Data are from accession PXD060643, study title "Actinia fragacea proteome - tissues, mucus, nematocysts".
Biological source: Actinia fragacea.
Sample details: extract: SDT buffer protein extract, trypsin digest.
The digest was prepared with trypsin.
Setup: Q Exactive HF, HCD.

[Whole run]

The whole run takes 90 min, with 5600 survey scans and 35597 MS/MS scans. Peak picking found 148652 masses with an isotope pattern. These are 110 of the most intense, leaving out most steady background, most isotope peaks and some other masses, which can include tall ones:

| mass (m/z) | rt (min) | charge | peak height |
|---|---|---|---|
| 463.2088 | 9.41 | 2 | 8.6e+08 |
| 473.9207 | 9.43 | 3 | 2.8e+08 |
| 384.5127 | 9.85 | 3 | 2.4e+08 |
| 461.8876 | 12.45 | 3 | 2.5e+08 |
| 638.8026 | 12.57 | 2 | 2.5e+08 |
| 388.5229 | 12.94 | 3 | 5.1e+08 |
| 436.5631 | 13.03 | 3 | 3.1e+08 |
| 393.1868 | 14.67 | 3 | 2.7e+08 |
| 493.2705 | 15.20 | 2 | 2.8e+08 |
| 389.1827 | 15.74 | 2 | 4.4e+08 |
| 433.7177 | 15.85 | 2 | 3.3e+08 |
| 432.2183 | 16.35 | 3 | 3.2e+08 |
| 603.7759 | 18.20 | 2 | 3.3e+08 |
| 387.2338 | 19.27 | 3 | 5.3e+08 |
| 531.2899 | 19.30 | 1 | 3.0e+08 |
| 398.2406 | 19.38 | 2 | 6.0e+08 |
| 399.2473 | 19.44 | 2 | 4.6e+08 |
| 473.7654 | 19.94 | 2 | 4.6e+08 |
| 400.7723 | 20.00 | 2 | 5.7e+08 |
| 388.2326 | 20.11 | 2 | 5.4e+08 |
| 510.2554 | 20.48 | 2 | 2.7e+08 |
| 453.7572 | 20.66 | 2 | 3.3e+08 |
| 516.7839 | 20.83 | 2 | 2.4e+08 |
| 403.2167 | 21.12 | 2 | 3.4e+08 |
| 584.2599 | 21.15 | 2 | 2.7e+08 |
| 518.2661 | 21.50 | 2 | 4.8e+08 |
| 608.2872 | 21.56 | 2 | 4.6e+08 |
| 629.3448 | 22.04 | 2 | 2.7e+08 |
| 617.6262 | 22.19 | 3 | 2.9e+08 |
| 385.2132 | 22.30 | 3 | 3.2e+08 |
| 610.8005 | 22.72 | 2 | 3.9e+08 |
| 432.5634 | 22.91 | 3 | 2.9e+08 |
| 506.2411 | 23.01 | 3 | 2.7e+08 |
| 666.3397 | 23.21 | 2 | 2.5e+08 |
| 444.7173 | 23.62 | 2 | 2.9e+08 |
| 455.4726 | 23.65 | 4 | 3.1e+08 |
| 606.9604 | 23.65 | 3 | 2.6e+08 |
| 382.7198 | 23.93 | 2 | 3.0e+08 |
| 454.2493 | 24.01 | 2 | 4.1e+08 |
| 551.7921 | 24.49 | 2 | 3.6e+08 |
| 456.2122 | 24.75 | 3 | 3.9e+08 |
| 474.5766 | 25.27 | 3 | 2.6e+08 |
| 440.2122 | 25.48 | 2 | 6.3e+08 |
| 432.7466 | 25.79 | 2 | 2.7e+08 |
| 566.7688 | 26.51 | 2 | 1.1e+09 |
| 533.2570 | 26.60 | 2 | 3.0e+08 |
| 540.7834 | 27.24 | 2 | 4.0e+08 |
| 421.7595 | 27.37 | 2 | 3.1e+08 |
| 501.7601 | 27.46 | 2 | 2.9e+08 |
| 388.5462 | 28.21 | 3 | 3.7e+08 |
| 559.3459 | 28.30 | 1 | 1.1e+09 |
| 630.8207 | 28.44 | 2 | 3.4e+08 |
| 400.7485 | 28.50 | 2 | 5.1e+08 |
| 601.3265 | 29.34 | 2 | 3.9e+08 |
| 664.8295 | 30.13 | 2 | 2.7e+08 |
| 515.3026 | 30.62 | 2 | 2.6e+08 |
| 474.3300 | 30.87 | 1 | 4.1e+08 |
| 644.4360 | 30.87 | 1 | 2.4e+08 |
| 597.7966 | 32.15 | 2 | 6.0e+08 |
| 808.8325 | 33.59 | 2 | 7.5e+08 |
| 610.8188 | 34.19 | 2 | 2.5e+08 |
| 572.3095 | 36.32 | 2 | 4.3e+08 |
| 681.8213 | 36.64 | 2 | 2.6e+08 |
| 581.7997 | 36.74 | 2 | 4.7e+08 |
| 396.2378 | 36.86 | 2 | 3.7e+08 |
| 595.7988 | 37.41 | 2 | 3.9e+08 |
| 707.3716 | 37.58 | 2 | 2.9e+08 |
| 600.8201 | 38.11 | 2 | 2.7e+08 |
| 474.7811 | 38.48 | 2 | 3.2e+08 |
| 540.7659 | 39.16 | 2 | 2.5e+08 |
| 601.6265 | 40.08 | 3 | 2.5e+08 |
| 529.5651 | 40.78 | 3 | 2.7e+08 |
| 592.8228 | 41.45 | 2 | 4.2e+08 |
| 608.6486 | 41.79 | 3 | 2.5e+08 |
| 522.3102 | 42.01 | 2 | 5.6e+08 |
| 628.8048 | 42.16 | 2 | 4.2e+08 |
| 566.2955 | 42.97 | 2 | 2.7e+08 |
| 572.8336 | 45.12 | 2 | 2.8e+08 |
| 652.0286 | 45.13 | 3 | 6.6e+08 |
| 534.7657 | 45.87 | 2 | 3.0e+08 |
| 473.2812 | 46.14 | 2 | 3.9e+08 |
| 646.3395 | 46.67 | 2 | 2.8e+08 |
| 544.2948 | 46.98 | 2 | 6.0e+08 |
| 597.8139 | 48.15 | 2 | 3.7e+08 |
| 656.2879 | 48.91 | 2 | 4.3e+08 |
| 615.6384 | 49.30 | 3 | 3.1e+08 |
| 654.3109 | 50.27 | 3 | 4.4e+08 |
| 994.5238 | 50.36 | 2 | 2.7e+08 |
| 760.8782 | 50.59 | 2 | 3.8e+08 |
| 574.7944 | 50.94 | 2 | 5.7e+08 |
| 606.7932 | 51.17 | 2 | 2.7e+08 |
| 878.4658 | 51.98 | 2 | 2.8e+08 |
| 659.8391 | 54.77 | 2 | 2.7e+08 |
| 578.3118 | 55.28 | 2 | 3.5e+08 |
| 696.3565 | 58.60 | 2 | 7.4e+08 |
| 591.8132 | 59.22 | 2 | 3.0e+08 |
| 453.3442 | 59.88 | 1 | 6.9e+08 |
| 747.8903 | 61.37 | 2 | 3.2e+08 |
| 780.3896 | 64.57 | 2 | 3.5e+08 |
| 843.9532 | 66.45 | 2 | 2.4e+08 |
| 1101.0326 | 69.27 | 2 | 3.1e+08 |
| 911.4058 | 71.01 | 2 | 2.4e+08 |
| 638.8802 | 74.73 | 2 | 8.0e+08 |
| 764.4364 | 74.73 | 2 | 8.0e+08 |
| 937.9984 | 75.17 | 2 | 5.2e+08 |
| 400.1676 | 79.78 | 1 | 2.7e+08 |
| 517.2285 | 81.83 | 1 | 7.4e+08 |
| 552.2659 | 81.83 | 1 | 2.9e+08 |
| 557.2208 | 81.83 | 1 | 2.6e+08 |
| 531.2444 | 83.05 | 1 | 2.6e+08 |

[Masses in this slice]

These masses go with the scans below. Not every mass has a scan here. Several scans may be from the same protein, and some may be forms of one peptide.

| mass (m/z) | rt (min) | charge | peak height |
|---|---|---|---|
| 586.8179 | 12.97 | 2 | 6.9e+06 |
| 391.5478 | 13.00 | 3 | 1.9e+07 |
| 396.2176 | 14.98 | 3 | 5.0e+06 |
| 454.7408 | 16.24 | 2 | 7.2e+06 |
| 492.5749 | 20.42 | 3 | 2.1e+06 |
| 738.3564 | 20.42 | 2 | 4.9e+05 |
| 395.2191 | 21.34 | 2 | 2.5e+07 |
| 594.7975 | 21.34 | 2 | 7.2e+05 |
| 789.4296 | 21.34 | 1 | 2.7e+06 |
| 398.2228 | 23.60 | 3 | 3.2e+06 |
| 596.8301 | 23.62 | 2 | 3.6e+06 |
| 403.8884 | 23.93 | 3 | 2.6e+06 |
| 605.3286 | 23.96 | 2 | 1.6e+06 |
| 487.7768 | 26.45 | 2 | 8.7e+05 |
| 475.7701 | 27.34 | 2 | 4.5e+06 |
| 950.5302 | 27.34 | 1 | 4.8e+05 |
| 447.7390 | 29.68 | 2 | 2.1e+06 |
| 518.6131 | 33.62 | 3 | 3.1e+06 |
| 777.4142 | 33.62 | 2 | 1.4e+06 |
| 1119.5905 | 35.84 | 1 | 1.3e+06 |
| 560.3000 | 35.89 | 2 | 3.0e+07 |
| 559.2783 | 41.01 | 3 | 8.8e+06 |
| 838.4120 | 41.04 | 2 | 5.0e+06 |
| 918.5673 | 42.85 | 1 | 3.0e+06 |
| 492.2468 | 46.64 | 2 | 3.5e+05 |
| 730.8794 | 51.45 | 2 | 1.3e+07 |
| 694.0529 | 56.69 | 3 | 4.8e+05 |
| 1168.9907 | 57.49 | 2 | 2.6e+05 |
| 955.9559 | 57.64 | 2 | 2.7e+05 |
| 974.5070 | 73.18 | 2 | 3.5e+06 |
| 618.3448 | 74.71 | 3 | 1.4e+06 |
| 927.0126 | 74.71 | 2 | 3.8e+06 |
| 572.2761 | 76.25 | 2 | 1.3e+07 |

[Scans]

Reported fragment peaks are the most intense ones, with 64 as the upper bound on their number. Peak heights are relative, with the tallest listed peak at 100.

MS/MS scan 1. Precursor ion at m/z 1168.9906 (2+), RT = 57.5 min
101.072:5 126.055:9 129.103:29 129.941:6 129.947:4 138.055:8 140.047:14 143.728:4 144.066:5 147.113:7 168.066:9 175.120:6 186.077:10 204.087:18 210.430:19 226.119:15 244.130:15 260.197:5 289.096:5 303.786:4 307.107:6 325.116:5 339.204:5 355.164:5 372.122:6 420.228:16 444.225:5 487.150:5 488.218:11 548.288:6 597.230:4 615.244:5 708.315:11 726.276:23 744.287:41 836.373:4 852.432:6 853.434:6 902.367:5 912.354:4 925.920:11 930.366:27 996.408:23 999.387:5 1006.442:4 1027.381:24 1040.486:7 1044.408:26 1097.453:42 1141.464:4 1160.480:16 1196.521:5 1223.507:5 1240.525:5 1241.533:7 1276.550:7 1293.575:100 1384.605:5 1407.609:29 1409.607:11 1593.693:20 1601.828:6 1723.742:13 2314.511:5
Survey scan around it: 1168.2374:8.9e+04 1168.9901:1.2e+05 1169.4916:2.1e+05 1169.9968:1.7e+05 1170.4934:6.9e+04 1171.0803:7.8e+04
Candidate: C(pyrocam)DIDKEWNPVTC(cam)QC(cam)QC(cam)LK
How sure: likely, 70%
Source protein: Uncharacterized protein LOC116299851 (LOC116299851, A0A6P8I787, Actinia tenebrosa), if the peptide is right
Explained peaks: 101.072 = imm(Q); 129.103 = y1-H2O; 147.113 = y1; 244.130 = internal-DK; 260.197 = y2; 289.096 = internal-C(cam)Q; 372.122 = b3; 420.228 = y3; 444.225 = internal-KEW; 487.150 = b4; 548.288 = y4; 597.230 = b5-H2O; 615.244 = b5; 708.315 = y5; 726.276 = b6-H2O; 744.287 = b6; 836.373 = y6; 902.367 = a7; 912.354 = b7-H2O; 925.920 = y14++; 930.366 = b7; 996.408 = y7; 1027.381 = b8-NH3; 1044.408 = b8; 1097.453 = y8; 1141.464 = b9; 1160.480 = parent-NH3++; 1196.521 = y9; 1223.507 = b10-NH3; 1240.525 = b10; 1241.533 = b10 13C; 1276.550 = y10-NH3; 1293.575 = y10; 1407.609 = y11; 1593.693 = y12

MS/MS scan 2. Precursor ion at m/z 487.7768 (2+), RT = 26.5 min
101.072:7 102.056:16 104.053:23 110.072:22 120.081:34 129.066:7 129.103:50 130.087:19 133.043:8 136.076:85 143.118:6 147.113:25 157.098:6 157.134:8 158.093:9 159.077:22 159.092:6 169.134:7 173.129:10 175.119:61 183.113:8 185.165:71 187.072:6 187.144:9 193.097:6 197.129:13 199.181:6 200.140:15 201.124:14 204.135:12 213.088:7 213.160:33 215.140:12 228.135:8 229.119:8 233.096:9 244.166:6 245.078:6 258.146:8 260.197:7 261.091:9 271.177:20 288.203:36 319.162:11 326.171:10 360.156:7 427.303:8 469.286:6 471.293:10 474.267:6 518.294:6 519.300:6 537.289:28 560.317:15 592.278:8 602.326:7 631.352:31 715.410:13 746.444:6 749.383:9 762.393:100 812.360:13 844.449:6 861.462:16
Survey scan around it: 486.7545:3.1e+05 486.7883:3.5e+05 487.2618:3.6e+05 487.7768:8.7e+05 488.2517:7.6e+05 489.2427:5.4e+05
Candidate: IVMANSALR
How sure: near certain, 99%
Source protein: Major vault protein (LOC116290889, A0A6P8HMK9, Actinia tenebrosa)
Explained peaks: 104.053 = imm(M); 158.093 = y1-NH3; 175.119 = y1; 185.165 = a2; 213.160 = b2; 271.177 = y2-NH3; 288.203 = y2; 560.317 = y5; 631.352 = y6; 762.393 = y7; 861.462 = y8

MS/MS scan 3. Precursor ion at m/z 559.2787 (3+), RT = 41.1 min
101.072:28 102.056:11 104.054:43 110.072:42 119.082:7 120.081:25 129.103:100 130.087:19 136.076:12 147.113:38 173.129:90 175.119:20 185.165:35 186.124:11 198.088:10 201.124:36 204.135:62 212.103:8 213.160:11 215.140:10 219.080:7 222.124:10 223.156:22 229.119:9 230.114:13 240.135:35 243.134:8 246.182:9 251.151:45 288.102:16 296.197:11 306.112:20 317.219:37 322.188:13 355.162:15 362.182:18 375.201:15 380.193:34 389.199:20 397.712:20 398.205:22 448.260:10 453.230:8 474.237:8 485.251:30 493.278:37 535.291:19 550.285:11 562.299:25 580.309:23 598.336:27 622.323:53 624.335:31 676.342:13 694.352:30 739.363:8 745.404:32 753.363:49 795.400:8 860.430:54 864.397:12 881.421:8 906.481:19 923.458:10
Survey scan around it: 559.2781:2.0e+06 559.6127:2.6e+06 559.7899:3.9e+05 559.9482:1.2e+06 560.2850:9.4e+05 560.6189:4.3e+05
Candidate: HLELSNTQMSSMIGK
How sure: near certain, 99%
Source protein: Tropomodulin-1-like (LOC116299878, A0A6P8IEN3, Actinia tenebrosa)
Explained peaks: 101.072 = imm(Q); 102.056 = imm(E); 104.054 = imm(M); 110.072 = imm(H); 129.103 = y1-H2O; 130.087 = y1-NH3; 147.113 = y1; 173.129 = internal-LS-CO; 186.124 = y2-H2O; 201.124 = internal-LS; 204.135 = y2; 212.103 = internal-TQ-H2O; 215.140 = internal-LE-CO; 219.080 = internal-MS; 223.156 = a2; 230.114 = internal-TQ; 243.134 = internal-LE; 251.151 = b2; 288.102 = internal-MSS-H2O; 306.112 = internal-MSS; 317.219 = y3; 362.182 = b3-H2O; 380.193 = b3; 389.199 = b7-H2O++; 398.205 = b7++; 448.260 = y4; 453.230 = b8-H2O++; 493.278 = b4; 535.291 = y5; 562.299 = b5-H2O; 580.309 = b5; 622.323 = y6; 676.342 = b6-H2O; 694.352 = b6; 753.363 = y7; 795.400 = b7; 864.397 = y8-NH3; 881.421 = y8; 923.458 = b8

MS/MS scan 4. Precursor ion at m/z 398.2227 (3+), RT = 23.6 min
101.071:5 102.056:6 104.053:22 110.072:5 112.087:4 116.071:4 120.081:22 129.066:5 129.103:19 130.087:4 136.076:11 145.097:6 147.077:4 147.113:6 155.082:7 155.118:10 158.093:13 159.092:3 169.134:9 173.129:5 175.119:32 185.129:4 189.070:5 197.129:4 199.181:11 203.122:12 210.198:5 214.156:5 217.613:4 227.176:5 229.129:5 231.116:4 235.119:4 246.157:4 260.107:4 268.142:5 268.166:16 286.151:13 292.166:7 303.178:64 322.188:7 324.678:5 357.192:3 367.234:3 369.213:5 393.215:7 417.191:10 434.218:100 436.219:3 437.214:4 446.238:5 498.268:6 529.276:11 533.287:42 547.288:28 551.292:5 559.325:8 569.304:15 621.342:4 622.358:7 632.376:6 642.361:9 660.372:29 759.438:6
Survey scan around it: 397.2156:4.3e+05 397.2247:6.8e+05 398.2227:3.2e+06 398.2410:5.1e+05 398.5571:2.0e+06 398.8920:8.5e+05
Candidate: KYTPGIVMGAR
How sure: near certain, 99%
Source protein: Tropomodulin-1-like (LOC116299878, A0A6P8IEN3, Actinia tenebrosa)
Explained peaks: 101.071 = internal-GA-CO; 104.053 = imm(M); 112.087 = imm(R-NH3); 129.066 = internal-GA; 136.076 = imm(Y); 155.082 = internal-PG; 158.093 = y1-NH3; 175.119 = y1; 189.070 = internal-MG; 203.122 = internal-VM-CO; 217.613 = y4++; 229.129 = y2-NH3; 231.116 = internal-VM; 246.157 = y2; 260.107 = internal-MGA; 268.166 = internal-PGI; 286.151 = y3-NH3; 292.166 = b2; 303.178 = y3; 367.234 = internal-PGIV; 369.213 = internal-TPGI; 393.215 = b3; 417.191 = y4-NH3; 434.218 = y4; 529.276 = b5-H2O; 533.287 = y5; 547.288 = b5; 632.376 = a6; 642.361 = b6-H2O; 660.372 = b6; 759.438 = b7

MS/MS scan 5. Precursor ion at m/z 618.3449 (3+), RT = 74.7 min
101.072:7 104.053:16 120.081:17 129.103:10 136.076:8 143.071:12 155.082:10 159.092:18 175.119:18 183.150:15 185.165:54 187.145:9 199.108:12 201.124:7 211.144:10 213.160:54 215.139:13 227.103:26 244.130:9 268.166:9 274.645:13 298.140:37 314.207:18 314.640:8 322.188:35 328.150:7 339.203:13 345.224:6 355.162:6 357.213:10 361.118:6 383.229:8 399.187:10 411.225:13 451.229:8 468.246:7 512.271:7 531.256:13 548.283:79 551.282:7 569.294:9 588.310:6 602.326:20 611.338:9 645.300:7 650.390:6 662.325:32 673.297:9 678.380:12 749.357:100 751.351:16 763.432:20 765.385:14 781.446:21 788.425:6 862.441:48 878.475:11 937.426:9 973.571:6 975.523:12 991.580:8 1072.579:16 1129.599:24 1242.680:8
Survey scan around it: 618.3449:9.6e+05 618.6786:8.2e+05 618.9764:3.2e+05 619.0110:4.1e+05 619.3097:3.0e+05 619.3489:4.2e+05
Candidate: VLTPEALGPLLSNPEFR
How sure: near certain, 99%
Source protein: Proteasomal ubiquitin receptor ADRM1-A-like isoform X1 (LOC116292149, A0A6P8HFS6, Actinia tenebrosa)
Explained peaks: 120.081 = imm(F); 155.082 = internal-GP; 175.119 = y1; 183.150 = internal-PL-CO; 185.165 = a2; 187.145 = internal-LT-CO; 199.108 = internal-TP; 201.124 = internal-LS; 211.144 = internal-PL; 213.160 = b2; 215.139 = internal-LT; 227.103 = internal-PE; 268.166 = internal-LGP; 274.645 = y4++; 298.140 = internal-PEA; 314.207 = b3; 322.188 = y2; 328.150 = internal-TPE; 339.203 = internal-ALGP; 399.187 = internal-TPEA; 411.225 = internal-PEAL; 451.229 = y3; 468.246 = internal-PEALG; 531.256 = y4-NH3; 548.283 = y4; 611.338 = b6; 645.300 = y5-NH3; 662.325 = y5; 749.357 = y6; 763.432 = b8-H2O; 781.446 = b8; 862.441 = y7; 973.571 = b10-H2O; 975.523 = y8; 991.580 = b10; 1072.579 = y9; 1129.599 = y10; 1242.680 = y11

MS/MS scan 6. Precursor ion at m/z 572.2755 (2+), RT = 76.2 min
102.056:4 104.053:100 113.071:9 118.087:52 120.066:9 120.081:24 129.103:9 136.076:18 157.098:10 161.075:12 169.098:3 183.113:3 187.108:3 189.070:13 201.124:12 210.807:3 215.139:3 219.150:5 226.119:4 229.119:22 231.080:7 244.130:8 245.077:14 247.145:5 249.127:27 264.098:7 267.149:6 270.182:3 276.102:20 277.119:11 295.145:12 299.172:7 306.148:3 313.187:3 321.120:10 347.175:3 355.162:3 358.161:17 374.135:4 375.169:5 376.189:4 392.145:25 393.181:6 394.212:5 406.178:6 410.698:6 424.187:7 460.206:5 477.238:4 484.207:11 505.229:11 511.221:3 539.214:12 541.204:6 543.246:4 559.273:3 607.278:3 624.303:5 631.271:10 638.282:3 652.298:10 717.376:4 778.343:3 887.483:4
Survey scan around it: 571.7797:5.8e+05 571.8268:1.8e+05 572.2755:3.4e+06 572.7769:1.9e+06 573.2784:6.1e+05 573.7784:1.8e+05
Candidate: FDEIFVDMK
How sure: long shot, 30%
Source protein: 5'-3' exoribonuclease 1-like (LOC116305788, A0A6P8J1E8, Actinia tenebrosa), if the peptide is right
Explained peaks: 102.056 = imm(E); 104.053 = imm(M); 120.081 = imm(F); 129.103 = y1-H2O; 358.161 = internal-DEI; 374.135 = b3-H2O; 375.169 = y3-H2O; 392.145 = b3; 393.181 = y3; 477.238 = a4; 505.229 = b4; 624.303 = a5; 652.298 = b5

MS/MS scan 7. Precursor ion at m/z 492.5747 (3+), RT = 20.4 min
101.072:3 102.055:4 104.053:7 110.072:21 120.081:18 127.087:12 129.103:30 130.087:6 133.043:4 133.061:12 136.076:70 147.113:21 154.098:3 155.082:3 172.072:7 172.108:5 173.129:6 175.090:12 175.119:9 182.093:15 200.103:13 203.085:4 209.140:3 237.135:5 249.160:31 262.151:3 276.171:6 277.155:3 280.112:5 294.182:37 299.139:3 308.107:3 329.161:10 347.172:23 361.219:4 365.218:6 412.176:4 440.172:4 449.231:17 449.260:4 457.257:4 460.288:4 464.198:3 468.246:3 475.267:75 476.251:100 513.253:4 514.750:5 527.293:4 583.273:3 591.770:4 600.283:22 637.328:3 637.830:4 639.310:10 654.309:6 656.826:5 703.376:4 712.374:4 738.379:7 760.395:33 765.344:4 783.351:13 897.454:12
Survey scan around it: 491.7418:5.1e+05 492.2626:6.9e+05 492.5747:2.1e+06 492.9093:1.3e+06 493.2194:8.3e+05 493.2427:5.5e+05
Candidate: YIGNMHGNEVVSR
How sure: near certain, 99%
Source protein: Carboxypeptidase D-like (LOC116296367, A0A6P8HUZ6, Actinia tenebrosa)
Explained peaks: 102.055 = imm(E); 104.053 = imm(M); 110.072 = imm(H); 136.076 = imm(Y); 172.108 = y3-H2O++; 175.119 = y1; 249.160 = a2; 262.151 = y2; 277.155 = b2; 361.219 = y3; 440.172 = internal-GNMH; 449.231 = y8++; 460.288 = y4; 514.750 = y9++; 591.770 = y11-NH3++; 600.283 = y11++; 656.826 = y12++; 703.376 = y6; 760.395 = y7; 897.454 = y8

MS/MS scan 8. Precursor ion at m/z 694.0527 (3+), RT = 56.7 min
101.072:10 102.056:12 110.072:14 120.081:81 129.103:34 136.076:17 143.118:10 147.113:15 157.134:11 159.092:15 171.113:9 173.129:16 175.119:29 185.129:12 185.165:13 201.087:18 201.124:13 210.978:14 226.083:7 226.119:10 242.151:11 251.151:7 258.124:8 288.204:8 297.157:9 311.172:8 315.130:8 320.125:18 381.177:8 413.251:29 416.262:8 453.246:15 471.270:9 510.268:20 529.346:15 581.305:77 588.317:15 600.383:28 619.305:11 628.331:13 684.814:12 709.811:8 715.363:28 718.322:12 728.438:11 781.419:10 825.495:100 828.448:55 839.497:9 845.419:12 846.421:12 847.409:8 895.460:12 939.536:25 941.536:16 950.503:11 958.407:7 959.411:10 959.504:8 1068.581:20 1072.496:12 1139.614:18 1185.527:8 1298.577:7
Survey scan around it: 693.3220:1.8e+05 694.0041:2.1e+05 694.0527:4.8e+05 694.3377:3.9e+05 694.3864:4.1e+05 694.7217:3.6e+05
Candidate: SLKEAADIIAENPQALQLR
How sure: near certain, 99%
Source protein: a variant or close relative of Mechanosensory protein 2-like (LOC116304172, A0A6P8IS53, Actinia tenebrosa)
Explained peaks: 101.072 = imm(Q); 102.056 = imm(E); 173.129 = a2; 175.119 = y1; 201.124 = b2; 288.204 = y2; 297.157 = internal-PQA; 315.130 = internal-AEN; 413.251 = y7++; 416.262 = y3; 471.270 = b9++; 529.346 = y4; 600.383 = y5; 628.331 = b12++; 715.363 = b7; 728.438 = y6; 825.495 = y7; 828.448 = b8; 939.536 = y8; 941.536 = b9; 1068.581 = y9; 1139.614 = y10

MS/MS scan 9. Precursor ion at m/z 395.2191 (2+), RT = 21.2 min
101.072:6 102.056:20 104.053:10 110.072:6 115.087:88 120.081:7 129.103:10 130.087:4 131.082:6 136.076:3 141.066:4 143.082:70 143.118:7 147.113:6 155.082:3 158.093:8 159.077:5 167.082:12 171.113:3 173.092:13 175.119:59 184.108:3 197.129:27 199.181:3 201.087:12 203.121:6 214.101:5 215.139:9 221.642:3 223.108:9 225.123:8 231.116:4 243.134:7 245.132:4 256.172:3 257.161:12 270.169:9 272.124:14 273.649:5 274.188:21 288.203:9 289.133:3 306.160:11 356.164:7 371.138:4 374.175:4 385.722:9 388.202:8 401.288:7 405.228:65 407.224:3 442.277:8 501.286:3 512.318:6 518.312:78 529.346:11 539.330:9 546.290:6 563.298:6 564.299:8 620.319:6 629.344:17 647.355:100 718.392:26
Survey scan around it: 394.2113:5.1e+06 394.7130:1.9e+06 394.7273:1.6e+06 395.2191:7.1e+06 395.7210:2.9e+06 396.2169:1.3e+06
Candidate: AAELMVR
How sure: near certain, 99%
Source protein: Tropomodulin-1-like (LOC116299878, A0A6P8IEN3, Actinia tenebrosa)
Explained peaks: 102.056 = imm(E); 104.053 = imm(M); 115.087 = a2; 143.082 = b2; 158.093 = y1-NH3; 173.092 = internal-AE-CO; 175.119 = y1; 201.087 = internal-AE; 203.121 = internal-MV-CO; 215.139 = internal-EL-CO; 225.123 = internal-EL-H2O; 231.116 = internal-MV; 243.134 = internal-EL; 245.132 = internal-LM; 257.161 = y2-NH3; 272.124 = b3; 274.188 = y2; 356.164 = internal-ELM-H2O; 374.175 = internal-ELM; 388.202 = y3-NH3; 405.228 = y3; 501.286 = y4-NH3; 518.312 = y4; 629.344 = y5-H2O; 647.355 = y5; 718.392 = y6

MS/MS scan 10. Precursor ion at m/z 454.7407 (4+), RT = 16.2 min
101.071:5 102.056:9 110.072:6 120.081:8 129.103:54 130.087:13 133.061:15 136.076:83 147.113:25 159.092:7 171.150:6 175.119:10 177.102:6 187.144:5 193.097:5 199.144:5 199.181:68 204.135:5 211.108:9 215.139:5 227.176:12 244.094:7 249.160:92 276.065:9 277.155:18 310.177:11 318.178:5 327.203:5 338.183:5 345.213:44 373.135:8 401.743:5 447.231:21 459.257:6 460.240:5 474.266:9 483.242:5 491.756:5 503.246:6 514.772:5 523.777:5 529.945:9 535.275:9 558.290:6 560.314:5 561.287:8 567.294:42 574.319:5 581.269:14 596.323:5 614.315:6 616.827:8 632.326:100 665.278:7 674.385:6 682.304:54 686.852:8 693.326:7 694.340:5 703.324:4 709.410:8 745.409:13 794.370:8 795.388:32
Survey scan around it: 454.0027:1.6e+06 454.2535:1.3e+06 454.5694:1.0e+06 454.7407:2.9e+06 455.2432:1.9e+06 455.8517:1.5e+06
Candidate: unassigned

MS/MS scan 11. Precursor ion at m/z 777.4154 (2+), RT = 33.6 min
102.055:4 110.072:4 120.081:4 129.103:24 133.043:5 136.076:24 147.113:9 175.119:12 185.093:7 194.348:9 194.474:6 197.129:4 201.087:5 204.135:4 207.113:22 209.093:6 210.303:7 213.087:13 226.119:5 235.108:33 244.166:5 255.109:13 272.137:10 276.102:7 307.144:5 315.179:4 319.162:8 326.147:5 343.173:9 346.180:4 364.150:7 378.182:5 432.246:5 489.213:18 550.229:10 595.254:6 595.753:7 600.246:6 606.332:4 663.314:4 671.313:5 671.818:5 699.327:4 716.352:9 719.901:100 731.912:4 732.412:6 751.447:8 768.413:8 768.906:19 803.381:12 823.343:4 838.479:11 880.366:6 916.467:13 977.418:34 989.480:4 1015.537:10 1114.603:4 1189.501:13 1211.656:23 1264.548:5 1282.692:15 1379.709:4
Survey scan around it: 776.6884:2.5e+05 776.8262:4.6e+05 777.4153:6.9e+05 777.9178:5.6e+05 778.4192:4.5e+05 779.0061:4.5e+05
Candidate: DRAPVVLSPQC(cam)VGR
How sure: near certain, 99%
Source protein: Ras GTPase-activating protein-binding protein 1-like (LOC116297612, A0A6P8I1S4, Actinia tenebrosa)
Explained peaks: 133.043 = imm(C(cam)); 175.119 = y1; 185.093 = internal-SP; 197.129 = internal-PV; 226.119 = internal-PQ; 255.109 = b2-NH3; 272.137 = b2; 315.179 = a3; 326.147 = b3-NH3; 343.173 = b3; 606.332 = y11++; 699.327 = y6-NH3; 716.352 = y6; 719.901 = y13++; 751.447 = b7; 768.413 = parent-H2O++; 768.906 = parent-NH3++; 803.381 = y7; 838.479 = b8; 916.467 = y8; 1015.537 = y9; 1114.603 = y10; 1211.656 = y11; 1282.692 = y12; 1379.709 = b13

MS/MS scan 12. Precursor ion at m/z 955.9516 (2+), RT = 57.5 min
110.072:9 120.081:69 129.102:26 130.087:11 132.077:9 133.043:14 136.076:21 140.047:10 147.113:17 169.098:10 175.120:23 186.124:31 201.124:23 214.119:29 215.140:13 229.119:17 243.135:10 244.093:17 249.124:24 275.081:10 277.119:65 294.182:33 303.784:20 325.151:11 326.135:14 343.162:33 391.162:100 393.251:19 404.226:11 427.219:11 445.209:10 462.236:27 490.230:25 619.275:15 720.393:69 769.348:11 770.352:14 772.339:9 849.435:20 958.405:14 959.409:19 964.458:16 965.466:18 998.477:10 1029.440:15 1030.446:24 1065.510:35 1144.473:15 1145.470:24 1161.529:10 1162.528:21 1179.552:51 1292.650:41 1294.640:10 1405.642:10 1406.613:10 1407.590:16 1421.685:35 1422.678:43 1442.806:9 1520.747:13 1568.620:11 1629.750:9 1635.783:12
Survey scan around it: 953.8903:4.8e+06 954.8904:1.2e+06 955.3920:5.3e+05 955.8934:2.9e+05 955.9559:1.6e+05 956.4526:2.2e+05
Candidate: FENVELNTDEPTEVFK
How sure: very likely, 90%
Source protein: Ubiquitin carboxyl-terminal hydrolase (LOC116289644, A0A6P8HA51, Actinia tenebrosa)
Explained peaks: 120.081 = imm(F); 129.102 = y1-H2O; 130.087 = y1-NH3; 147.113 = y1; 186.124 = internal-NV-CO; 201.124 = internal-VE-CO; 214.119 = internal-NV; 215.140 = internal-EL-CO; 229.119 = internal-VE; 243.135 = internal-EL; 244.093 = internal-EN; 249.124 = a2; 277.119 = b2; 294.182 = y2; 325.151 = internal-ENV-H2O; 343.162 = internal-ENV; 391.162 = b3; 393.251 = y3; 427.219 = internal-PTEV; 462.236 = a4; 490.230 = b4; 619.275 = b5; 720.393 = y6; 849.435 = y7; 964.458 = y8; 965.466 = y8 13C; 1065.510 = y9; 1162.528 = y10-NH3; 1179.552 = y10; 1292.650 = y11; 1421.685 = y12; 1422.678 = y12 13C; 1520.747 = y13

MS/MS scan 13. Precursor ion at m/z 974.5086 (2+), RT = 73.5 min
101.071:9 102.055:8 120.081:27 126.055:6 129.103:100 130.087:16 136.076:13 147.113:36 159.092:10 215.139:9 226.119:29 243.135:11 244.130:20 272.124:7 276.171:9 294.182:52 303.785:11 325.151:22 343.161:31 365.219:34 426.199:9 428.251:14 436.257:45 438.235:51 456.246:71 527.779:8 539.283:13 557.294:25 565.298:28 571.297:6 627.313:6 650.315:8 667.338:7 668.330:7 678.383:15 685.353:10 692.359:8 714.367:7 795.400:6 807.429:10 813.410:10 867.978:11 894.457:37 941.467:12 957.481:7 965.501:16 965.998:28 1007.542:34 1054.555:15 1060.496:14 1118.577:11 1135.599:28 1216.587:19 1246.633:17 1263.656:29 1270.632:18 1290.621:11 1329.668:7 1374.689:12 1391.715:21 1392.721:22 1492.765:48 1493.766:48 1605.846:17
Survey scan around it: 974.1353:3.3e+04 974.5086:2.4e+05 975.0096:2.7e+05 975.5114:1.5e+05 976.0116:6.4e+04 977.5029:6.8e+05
Candidate: unknown

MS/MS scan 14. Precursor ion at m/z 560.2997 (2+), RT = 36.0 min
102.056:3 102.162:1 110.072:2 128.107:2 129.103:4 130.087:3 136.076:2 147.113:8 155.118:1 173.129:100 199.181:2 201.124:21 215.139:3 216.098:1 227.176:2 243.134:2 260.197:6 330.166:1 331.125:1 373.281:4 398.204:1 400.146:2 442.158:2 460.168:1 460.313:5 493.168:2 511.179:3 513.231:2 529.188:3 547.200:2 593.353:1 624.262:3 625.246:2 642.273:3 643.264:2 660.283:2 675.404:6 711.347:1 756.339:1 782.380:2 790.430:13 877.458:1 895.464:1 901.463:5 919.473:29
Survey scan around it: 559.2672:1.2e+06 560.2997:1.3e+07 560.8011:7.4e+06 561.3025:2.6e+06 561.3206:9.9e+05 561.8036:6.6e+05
Candidate: SLEDNTSLLK
How sure: near certain, 99%
Source protein: Tropomodulin-1-like (LOC116299878, A0A6P8IEN3, Actinia tenebrosa)
Explained peaks: 102.056 = imm(E); 129.103 = y1-H2O; 130.087 = y1-NH3; 147.113 = y1; 173.129 = a2; 199.181 = internal-LL-CO; 201.124 = b2; 215.139 = internal-LE-CO; 216.098 = internal-NT; 227.176 = internal-LL; 243.134 = internal-LE; 260.197 = y2; 330.166 = b3; 331.125 = internal-DNT; 373.281 = y3; 460.168 = internal-EDNT; 460.313 = y4; 642.273 = b6-H2O; 660.283 = b6; 675.404 = y6; 790.430 = y7; 901.463 = y8-H2O; 919.473 = y8

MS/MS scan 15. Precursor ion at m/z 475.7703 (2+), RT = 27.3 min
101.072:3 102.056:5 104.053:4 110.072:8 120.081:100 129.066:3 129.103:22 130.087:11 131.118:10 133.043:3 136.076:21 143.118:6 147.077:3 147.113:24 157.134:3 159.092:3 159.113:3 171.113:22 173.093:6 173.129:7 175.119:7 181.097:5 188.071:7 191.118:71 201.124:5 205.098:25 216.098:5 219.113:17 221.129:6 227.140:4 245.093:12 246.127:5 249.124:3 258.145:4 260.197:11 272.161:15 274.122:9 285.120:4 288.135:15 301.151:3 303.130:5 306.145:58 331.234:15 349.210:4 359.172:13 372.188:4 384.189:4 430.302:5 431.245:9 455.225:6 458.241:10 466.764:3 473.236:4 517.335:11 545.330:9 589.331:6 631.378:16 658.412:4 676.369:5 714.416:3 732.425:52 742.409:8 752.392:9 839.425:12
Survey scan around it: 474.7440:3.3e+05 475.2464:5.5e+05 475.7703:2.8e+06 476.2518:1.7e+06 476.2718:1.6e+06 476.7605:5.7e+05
Candidate: AFTNSVALK
How sure: near certain, 99%
Source protein: Uncharacterized protein LOC116306472 isoform X1 (LOC116306472, A0A6P8J2W0, Actinia tenebrosa)
Explained peaks: 120.081 = imm(F); 129.103 = y1-H2O; 130.087 = y1-NH3; 143.118 = internal-VA-CO; 147.113 = y1; 171.113 = internal-VA; 191.118 = a2; 216.098 = internal-TN; 219.113 = b2; 221.129 = internal-FT-CO; 249.124 = internal-FT; 258.145 = internal-SVA; 260.197 = y2; 285.120 = internal-TNS-H2O; 301.151 = internal-NSV; 303.130 = internal-TNS; 331.234 = y3; 372.188 = internal-NSVA; 430.302 = y4; 431.245 = y8-H2O++; 466.764 = parent-H2O++; 517.335 = y5; 631.378 = y6; 714.416 = y7-H2O; 732.425 = y7

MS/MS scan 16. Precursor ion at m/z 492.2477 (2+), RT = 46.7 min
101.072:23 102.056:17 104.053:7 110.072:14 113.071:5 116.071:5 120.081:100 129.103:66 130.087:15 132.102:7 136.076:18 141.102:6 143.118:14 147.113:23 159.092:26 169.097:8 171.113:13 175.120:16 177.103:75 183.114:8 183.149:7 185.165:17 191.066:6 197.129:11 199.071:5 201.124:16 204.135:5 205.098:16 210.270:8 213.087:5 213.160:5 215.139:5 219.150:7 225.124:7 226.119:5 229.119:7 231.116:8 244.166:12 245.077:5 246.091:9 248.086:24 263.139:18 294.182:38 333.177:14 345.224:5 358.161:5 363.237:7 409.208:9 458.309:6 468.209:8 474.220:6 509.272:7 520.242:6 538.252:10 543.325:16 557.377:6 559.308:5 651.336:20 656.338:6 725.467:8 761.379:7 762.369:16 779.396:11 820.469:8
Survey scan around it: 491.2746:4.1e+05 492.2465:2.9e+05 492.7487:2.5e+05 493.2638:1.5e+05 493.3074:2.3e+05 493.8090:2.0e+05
Candidate: GFQLEDFK
How sure: near certain, 99%
Source protein: Methanethiol oxidase (LOC116301526, A0A6P8IIG1, Actinia tenebrosa)
Explained peaks: 101.072 = imm(Q); 102.056 = imm(E); 120.081 = imm(F); 129.103 = y1-H2O; 130.087 = y1-NH3; 147.113 = y1; 177.103 = a2; 205.098 = b2; 294.182 = y2; 358.161 = internal-LED; 409.208 = y3; 520.242 = y4-H2O; 538.252 = y4; 651.336 = y5; 761.379 = y6-H2O; 762.369 = y6-NH3; 779.396 = y6

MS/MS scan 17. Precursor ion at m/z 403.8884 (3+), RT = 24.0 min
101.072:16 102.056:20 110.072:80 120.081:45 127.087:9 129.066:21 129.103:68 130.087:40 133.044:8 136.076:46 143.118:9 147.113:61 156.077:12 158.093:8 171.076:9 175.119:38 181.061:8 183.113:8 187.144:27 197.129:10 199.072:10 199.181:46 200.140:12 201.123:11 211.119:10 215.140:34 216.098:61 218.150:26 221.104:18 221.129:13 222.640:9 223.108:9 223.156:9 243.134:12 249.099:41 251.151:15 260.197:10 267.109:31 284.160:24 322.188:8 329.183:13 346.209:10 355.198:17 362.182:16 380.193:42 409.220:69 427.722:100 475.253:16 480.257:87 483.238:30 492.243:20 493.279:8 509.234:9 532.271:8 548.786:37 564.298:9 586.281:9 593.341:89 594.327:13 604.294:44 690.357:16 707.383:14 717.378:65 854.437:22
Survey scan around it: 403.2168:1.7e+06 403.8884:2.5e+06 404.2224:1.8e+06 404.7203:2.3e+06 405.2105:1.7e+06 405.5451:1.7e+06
Candidate: LLEHLEEQAK
How sure: near certain, 99%
Source protein: Tropomodulin-1-like (LOC116299878, A0A6P8IEN3, Actinia tenebrosa)
Explained peaks: 101.072 = imm(Q); 102.056 = imm(E); 110.072 = imm(H); 129.103 = y1-H2O; 130.087 = y1-NH3; 147.113 = y1; 199.181 = a2; 200.140 = y2-H2O; 201.123 = y2-NH3; 218.150 = y2; 329.183 = y3-NH3; 346.209 = y3; 362.182 = internal-LEH-H2O; 380.193 = internal-LEH; 427.722 = y7++; 475.253 = y4; 483.238 = y8-H2O++; 492.243 = y8++; 493.279 = b4; 509.234 = internal-EHLE; 532.271 = b9++; 548.786 = y9++; 586.281 = y5-H2O; 604.294 = y5; 717.378 = y6; 854.437 = y7
Likely also present: TNLASFR (2+), giving 175.119 = y1; 216.098 = b2; 322.188 = y2; 409.220 = y3; 480.257 = y4; 593.341 = y5; 707.383 = y6

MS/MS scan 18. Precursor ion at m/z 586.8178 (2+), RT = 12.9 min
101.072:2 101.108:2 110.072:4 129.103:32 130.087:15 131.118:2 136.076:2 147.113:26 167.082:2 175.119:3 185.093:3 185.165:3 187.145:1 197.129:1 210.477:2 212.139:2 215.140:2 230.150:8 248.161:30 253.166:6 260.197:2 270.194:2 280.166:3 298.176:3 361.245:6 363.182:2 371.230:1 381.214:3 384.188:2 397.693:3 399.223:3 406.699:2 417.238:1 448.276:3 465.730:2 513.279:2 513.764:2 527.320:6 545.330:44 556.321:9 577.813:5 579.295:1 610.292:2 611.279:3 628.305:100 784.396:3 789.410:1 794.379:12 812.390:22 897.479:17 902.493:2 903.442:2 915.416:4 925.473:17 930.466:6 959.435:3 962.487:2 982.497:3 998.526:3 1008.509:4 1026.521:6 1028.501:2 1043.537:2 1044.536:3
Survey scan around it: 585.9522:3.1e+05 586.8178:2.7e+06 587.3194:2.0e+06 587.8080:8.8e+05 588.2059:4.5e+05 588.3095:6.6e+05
Candidate: LRENDPSLTK
How sure: near certain, 99%
Source protein: Tropomodulin-1-like (LOC116299878, A0A6P8IEN3, Actinia tenebrosa)
Explained peaks: 101.108 = imm(K); 129.103 = y1-H2O; 130.087 = y1-NH3; 147.113 = y1; 167.082 = internal-PS-H2O; 185.093 = internal-PS; 187.145 = internal-LT-CO; 197.129 = internal-LT-H2O; 215.140 = internal-LT; 230.150 = y2-H2O; 248.161 = y2; 253.166 = b2-NH3; 270.194 = b2; 280.166 = internal-PSL-H2O; 298.176 = internal-PSL; 361.245 = y3; 363.182 = b6++; 397.693 = b7-H2O++; 399.223 = internal-PSLT; 406.699 = b7++; 448.276 = y4; 513.279 = b4; 513.764 = b9++; 527.320 = y5-H2O; 545.330 = y5; 577.813 = parent-H2O++; 610.292 = b5-H2O; 611.279 = b5-NH3; 628.305 = b5; 784.396 = a7; 794.379 = b7-H2O; 812.390 = b7; 897.479 = a8; 903.442 = y8; 925.473 = b8; 998.526 = a9; 1008.509 = b9-H2O; 1026.521 = b9

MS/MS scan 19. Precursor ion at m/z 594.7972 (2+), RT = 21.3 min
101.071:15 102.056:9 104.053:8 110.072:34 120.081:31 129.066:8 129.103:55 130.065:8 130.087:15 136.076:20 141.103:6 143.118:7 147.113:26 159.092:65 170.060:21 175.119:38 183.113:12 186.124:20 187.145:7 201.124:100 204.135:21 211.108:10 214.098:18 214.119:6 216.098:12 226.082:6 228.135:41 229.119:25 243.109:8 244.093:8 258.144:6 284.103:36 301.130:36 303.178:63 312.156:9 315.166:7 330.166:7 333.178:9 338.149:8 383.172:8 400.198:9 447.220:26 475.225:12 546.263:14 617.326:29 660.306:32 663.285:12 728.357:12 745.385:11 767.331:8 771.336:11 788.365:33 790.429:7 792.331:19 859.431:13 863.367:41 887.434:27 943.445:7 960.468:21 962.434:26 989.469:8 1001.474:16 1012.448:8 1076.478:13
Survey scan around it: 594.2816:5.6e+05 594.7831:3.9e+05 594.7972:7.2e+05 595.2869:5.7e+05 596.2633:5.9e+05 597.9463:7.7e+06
Candidate: DITNQGINEGK
How sure: near certain, 99%
Source protein: a variant or close relative of Uncharacterized protein LOC116306472 isoform X1 (LOC116306472, A0A6P8J2W0, Actinia tenebrosa)
Explained peaks: 101.071 = imm(Q); 102.056 = imm(E); 129.103 = y1-H2O; 130.087 = y1-NH3; 147.113 = y1; 186.124 = y2-H2O; 201.124 = a2; 204.135 = y2; 211.108 = b2-H2O; 229.119 = b2; 312.156 = b3-H2O; 315.166 = y3-H2O; 330.166 = b3; 333.178 = y3; 447.220 = y4; 617.326 = y6; 728.357 = y7-NH3; 745.385 = y7; 859.431 = y8; 943.445 = y9-NH3; 960.468 = y9

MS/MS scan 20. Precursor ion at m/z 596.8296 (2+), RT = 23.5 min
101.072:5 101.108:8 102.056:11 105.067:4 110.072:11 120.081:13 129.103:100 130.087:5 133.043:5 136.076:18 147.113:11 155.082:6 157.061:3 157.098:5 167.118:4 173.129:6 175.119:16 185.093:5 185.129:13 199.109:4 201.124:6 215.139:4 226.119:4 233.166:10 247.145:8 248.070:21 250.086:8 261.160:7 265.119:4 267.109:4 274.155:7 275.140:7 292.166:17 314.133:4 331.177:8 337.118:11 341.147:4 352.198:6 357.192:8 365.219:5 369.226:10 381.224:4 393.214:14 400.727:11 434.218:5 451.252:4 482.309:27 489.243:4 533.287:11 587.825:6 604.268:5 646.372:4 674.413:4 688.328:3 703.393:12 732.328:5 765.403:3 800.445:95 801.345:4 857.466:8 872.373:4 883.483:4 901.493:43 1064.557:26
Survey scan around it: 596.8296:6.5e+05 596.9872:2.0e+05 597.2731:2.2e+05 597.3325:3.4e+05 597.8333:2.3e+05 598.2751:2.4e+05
The same neutral mass as scan 4, at another charge and at about the same time. The peaks in common include scan 4's b2, b3, y1, y4 and y5.
Candidate: KYTPGIVMGAR
How sure: near certain, 99%
Source protein: Tropomodulin-1-like (LOC116299878, A0A6P8IEN3, Actinia tenebrosa)
Explained peaks: 101.108 = a1; 136.076 = imm(Y); 155.082 = internal-PG; 175.119 = y1; 199.109 = internal-TP; 265.119 = internal-YT; 274.155 = b2-H2O; 275.140 = b2-NH3; 292.166 = b2; 352.198 = y7++; 365.219 = a3; 393.214 = b3; 400.727 = y8++; 434.218 = y4; 451.252 = y9++; 533.287 = y5; 587.825 = parent-H2O++; 646.372 = y6; 703.393 = y7; 800.445 = y8; 883.483 = y9-H2O; 901.493 = y9; 1064.557 = y10

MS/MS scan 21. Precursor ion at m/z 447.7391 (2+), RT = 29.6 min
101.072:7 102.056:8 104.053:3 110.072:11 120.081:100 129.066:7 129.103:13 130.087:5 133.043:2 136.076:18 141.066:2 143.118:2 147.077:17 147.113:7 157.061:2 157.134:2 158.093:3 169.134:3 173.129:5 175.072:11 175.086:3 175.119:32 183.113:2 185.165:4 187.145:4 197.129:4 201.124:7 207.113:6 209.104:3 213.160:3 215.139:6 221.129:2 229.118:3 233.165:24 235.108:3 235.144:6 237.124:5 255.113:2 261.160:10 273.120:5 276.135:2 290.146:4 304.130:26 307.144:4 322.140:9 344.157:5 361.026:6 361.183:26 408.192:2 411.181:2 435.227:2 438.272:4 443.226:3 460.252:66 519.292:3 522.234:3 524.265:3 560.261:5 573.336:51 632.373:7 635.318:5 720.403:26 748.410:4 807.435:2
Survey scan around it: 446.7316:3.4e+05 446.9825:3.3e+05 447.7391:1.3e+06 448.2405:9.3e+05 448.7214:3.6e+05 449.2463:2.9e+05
Candidate: no reliable match

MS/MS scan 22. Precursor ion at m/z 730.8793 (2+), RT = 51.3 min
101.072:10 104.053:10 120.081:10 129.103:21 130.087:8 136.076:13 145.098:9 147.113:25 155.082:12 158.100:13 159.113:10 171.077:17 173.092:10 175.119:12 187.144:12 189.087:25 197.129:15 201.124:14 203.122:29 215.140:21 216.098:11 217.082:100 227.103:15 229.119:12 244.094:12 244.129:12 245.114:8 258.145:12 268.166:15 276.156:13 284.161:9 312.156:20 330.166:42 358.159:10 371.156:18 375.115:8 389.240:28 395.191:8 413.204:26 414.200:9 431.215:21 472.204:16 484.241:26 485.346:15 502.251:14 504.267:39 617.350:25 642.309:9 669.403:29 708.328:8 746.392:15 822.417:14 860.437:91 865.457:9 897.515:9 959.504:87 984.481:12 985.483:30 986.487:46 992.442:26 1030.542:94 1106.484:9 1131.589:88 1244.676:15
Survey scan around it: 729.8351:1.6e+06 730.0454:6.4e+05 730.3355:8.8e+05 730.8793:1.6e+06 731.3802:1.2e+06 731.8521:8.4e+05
Candidate: TDLTAVNELDLEK
How sure: near certain, 99%
Source protein: Tropomodulin-1-like (LOC116299878, A0A6P8IEN3, Actinia tenebrosa)
Explained peaks: 129.103 = y1-H2O; 130.087 = y1-NH3; 145.098 = internal-TA-CO; 147.113 = y1; 155.082 = internal-TA-H2O; 173.092 = internal-TA; 187.144 = internal-LT-CO; 189.087 = a2; 197.129 = internal-LT-H2O; 201.124 = internal-DL-CO; 215.140 = internal-LT; 216.098 = internal-NE-CO; 217.082 = b2; 229.119 = internal-DL; 244.094 = internal-NE; 258.145 = y2-H2O; 276.156 = y2; 312.156 = b3-H2O; 330.166 = b3; 358.159 = internal-ELD; 389.240 = y3; 413.204 = b4-H2O; 414.200 = internal-AVNE; 431.215 = b4; 472.204 = internal-NELD; 484.241 = b5-H2O; 502.251 = b5; 504.267 = y4; 617.350 = y5; 746.392 = y6; 860.437 = y7; 959.504 = y8; 1030.542 = y9; 1131.589 = y10; 1244.676 = y11

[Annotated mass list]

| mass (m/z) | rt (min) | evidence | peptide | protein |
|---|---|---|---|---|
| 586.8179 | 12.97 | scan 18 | LRENDPSLTK | Tropomodulin-1-like (A0A6P8IEN3) |
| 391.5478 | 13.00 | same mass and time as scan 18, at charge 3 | LRENDPSLTK | Tropomodulin-1-like (A0A6P8IEN3) |
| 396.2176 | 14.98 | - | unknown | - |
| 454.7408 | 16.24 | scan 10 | unknown | - |
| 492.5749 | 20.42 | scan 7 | YIGNMHGNEVVSR | Carboxypeptidase D-like (A0A6P8HUZ6) |
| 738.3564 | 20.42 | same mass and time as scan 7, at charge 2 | YIGNMHGNEVVSR | Carboxypeptidase D-like (A0A6P8HUZ6) |
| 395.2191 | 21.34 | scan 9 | AAELMVR | Tropomodulin-1-like (A0A6P8IEN3) |
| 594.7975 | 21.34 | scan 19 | DITNQGINEGK | a variant or close relative of Uncharacterized protein LOC116306472 isoform X1 (A0A6P8J2W0) |
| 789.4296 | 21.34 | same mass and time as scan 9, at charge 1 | AAELMVR | Tropomodulin-1-like (A0A6P8IEN3) |
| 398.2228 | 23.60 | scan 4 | KYTPGIVMGAR | Tropomodulin-1-like (A0A6P8IEN3) |
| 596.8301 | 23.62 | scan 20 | KYTPGIVMGAR | Tropomodulin-1-like (A0A6P8IEN3) |
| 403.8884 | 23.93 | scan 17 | LLEHLEEQAK | Tropomodulin-1-like (A0A6P8IEN3) |
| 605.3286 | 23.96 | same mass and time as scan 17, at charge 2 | LLEHLEEQAK | Tropomodulin-1-like (A0A6P8IEN3) |
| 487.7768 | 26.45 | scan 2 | IVMANSALR | Major vault protein (A0A6P8HMK9) |
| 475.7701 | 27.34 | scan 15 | AFTNSVALK | Uncharacterized protein LOC116306472 isoform X1 (A0A6P8J2W0) |
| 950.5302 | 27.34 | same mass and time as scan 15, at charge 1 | AFTNSVALK | Uncharacterized protein LOC116306472 isoform X1 (A0A6P8J2W0) |
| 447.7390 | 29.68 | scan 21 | unknown | - |
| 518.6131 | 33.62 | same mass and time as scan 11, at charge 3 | DRAPVVLSPQC(cam)VGR | Ras GTPase-activating protein-binding protein 1-like (A0A6P8I1S4) |
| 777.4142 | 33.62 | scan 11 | DRAPVVLSPQC(cam)VGR | Ras GTPase-activating protein-binding protein 1-like (A0A6P8I1S4) |
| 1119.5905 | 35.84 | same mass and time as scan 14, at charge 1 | SLEDNTSLLK | Tropomodulin-1-like (A0A6P8IEN3) |
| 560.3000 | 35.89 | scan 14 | SLEDNTSLLK | Tropomodulin-1-like (A0A6P8IEN3) |
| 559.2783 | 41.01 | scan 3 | HLELSNTQMSSMIGK | Tropomodulin-1-like (A0A6P8IEN3) |
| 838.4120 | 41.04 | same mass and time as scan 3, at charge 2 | HLELSNTQMSSMIGK | Tropomodulin-1-like (A0A6P8IEN3) |
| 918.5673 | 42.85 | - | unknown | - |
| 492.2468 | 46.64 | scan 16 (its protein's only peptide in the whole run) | GFQLEDFK | Methanethiol oxidase (A0A6P8IIG1) (rests on one peptide) |
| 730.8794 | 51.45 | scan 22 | TDLTAVNELDLEK | Tropomodulin-1-like (A0A6P8IEN3) |
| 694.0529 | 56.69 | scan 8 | SLKEAADIIAENPQALQLR | a variant or close relative of Mechanosensory protein 2-like (A0A6P8IS53) |
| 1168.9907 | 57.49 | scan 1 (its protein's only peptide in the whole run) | C(pyrocam)DIDKEWNPVTC(cam)QC(cam)QC(cam)LK (uncertain) | Uncharacterized protein LOC116299851 (A0A6P8I787), if the peptide is right (rests on one peptide) |
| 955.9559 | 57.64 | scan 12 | FENVELNTDEPTEVFK | Ubiquitin carboxyl-terminal hydrolase (A0A6P8HA51) |
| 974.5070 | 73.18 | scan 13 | unknown | - |
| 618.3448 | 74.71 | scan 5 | VLTPEALGPLLSNPEFR | Proteasomal ubiquitin receptor ADRM1-A-like isoform X1 (A0A6P8HFS6) |
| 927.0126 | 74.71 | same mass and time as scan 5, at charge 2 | VLTPEALGPLLSNPEFR | Proteasomal ubiquitin receptor ADRM1-A-like isoform X1 (A0A6P8HFS6) |
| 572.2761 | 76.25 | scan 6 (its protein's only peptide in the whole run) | FDEIFVDMK (only a guess) | 5'-3' exoribonuclease 1-like (A0A6P8J1E8), if the peptide is right (rests on one peptide) |

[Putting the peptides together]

- Scans 3, 4, 9, 14, 17, 18, 20 and 22: 7 peptides of Tropomodulin-1-like (LOC116299878, A0A6P8IEN3, Actinia tenebrosa). These scans cover residues 70-79, 166-176, 180-192, 197-206, 235-249, 312-321 and 335-341 of its 389 residues.
- Scans 15 and 19: 2 peptides of Uncharacterized protein LOC116306472 isoform X1 (LOC116306472, A0A6P8J2W0, Actinia tenebrosa) or of its close relatives.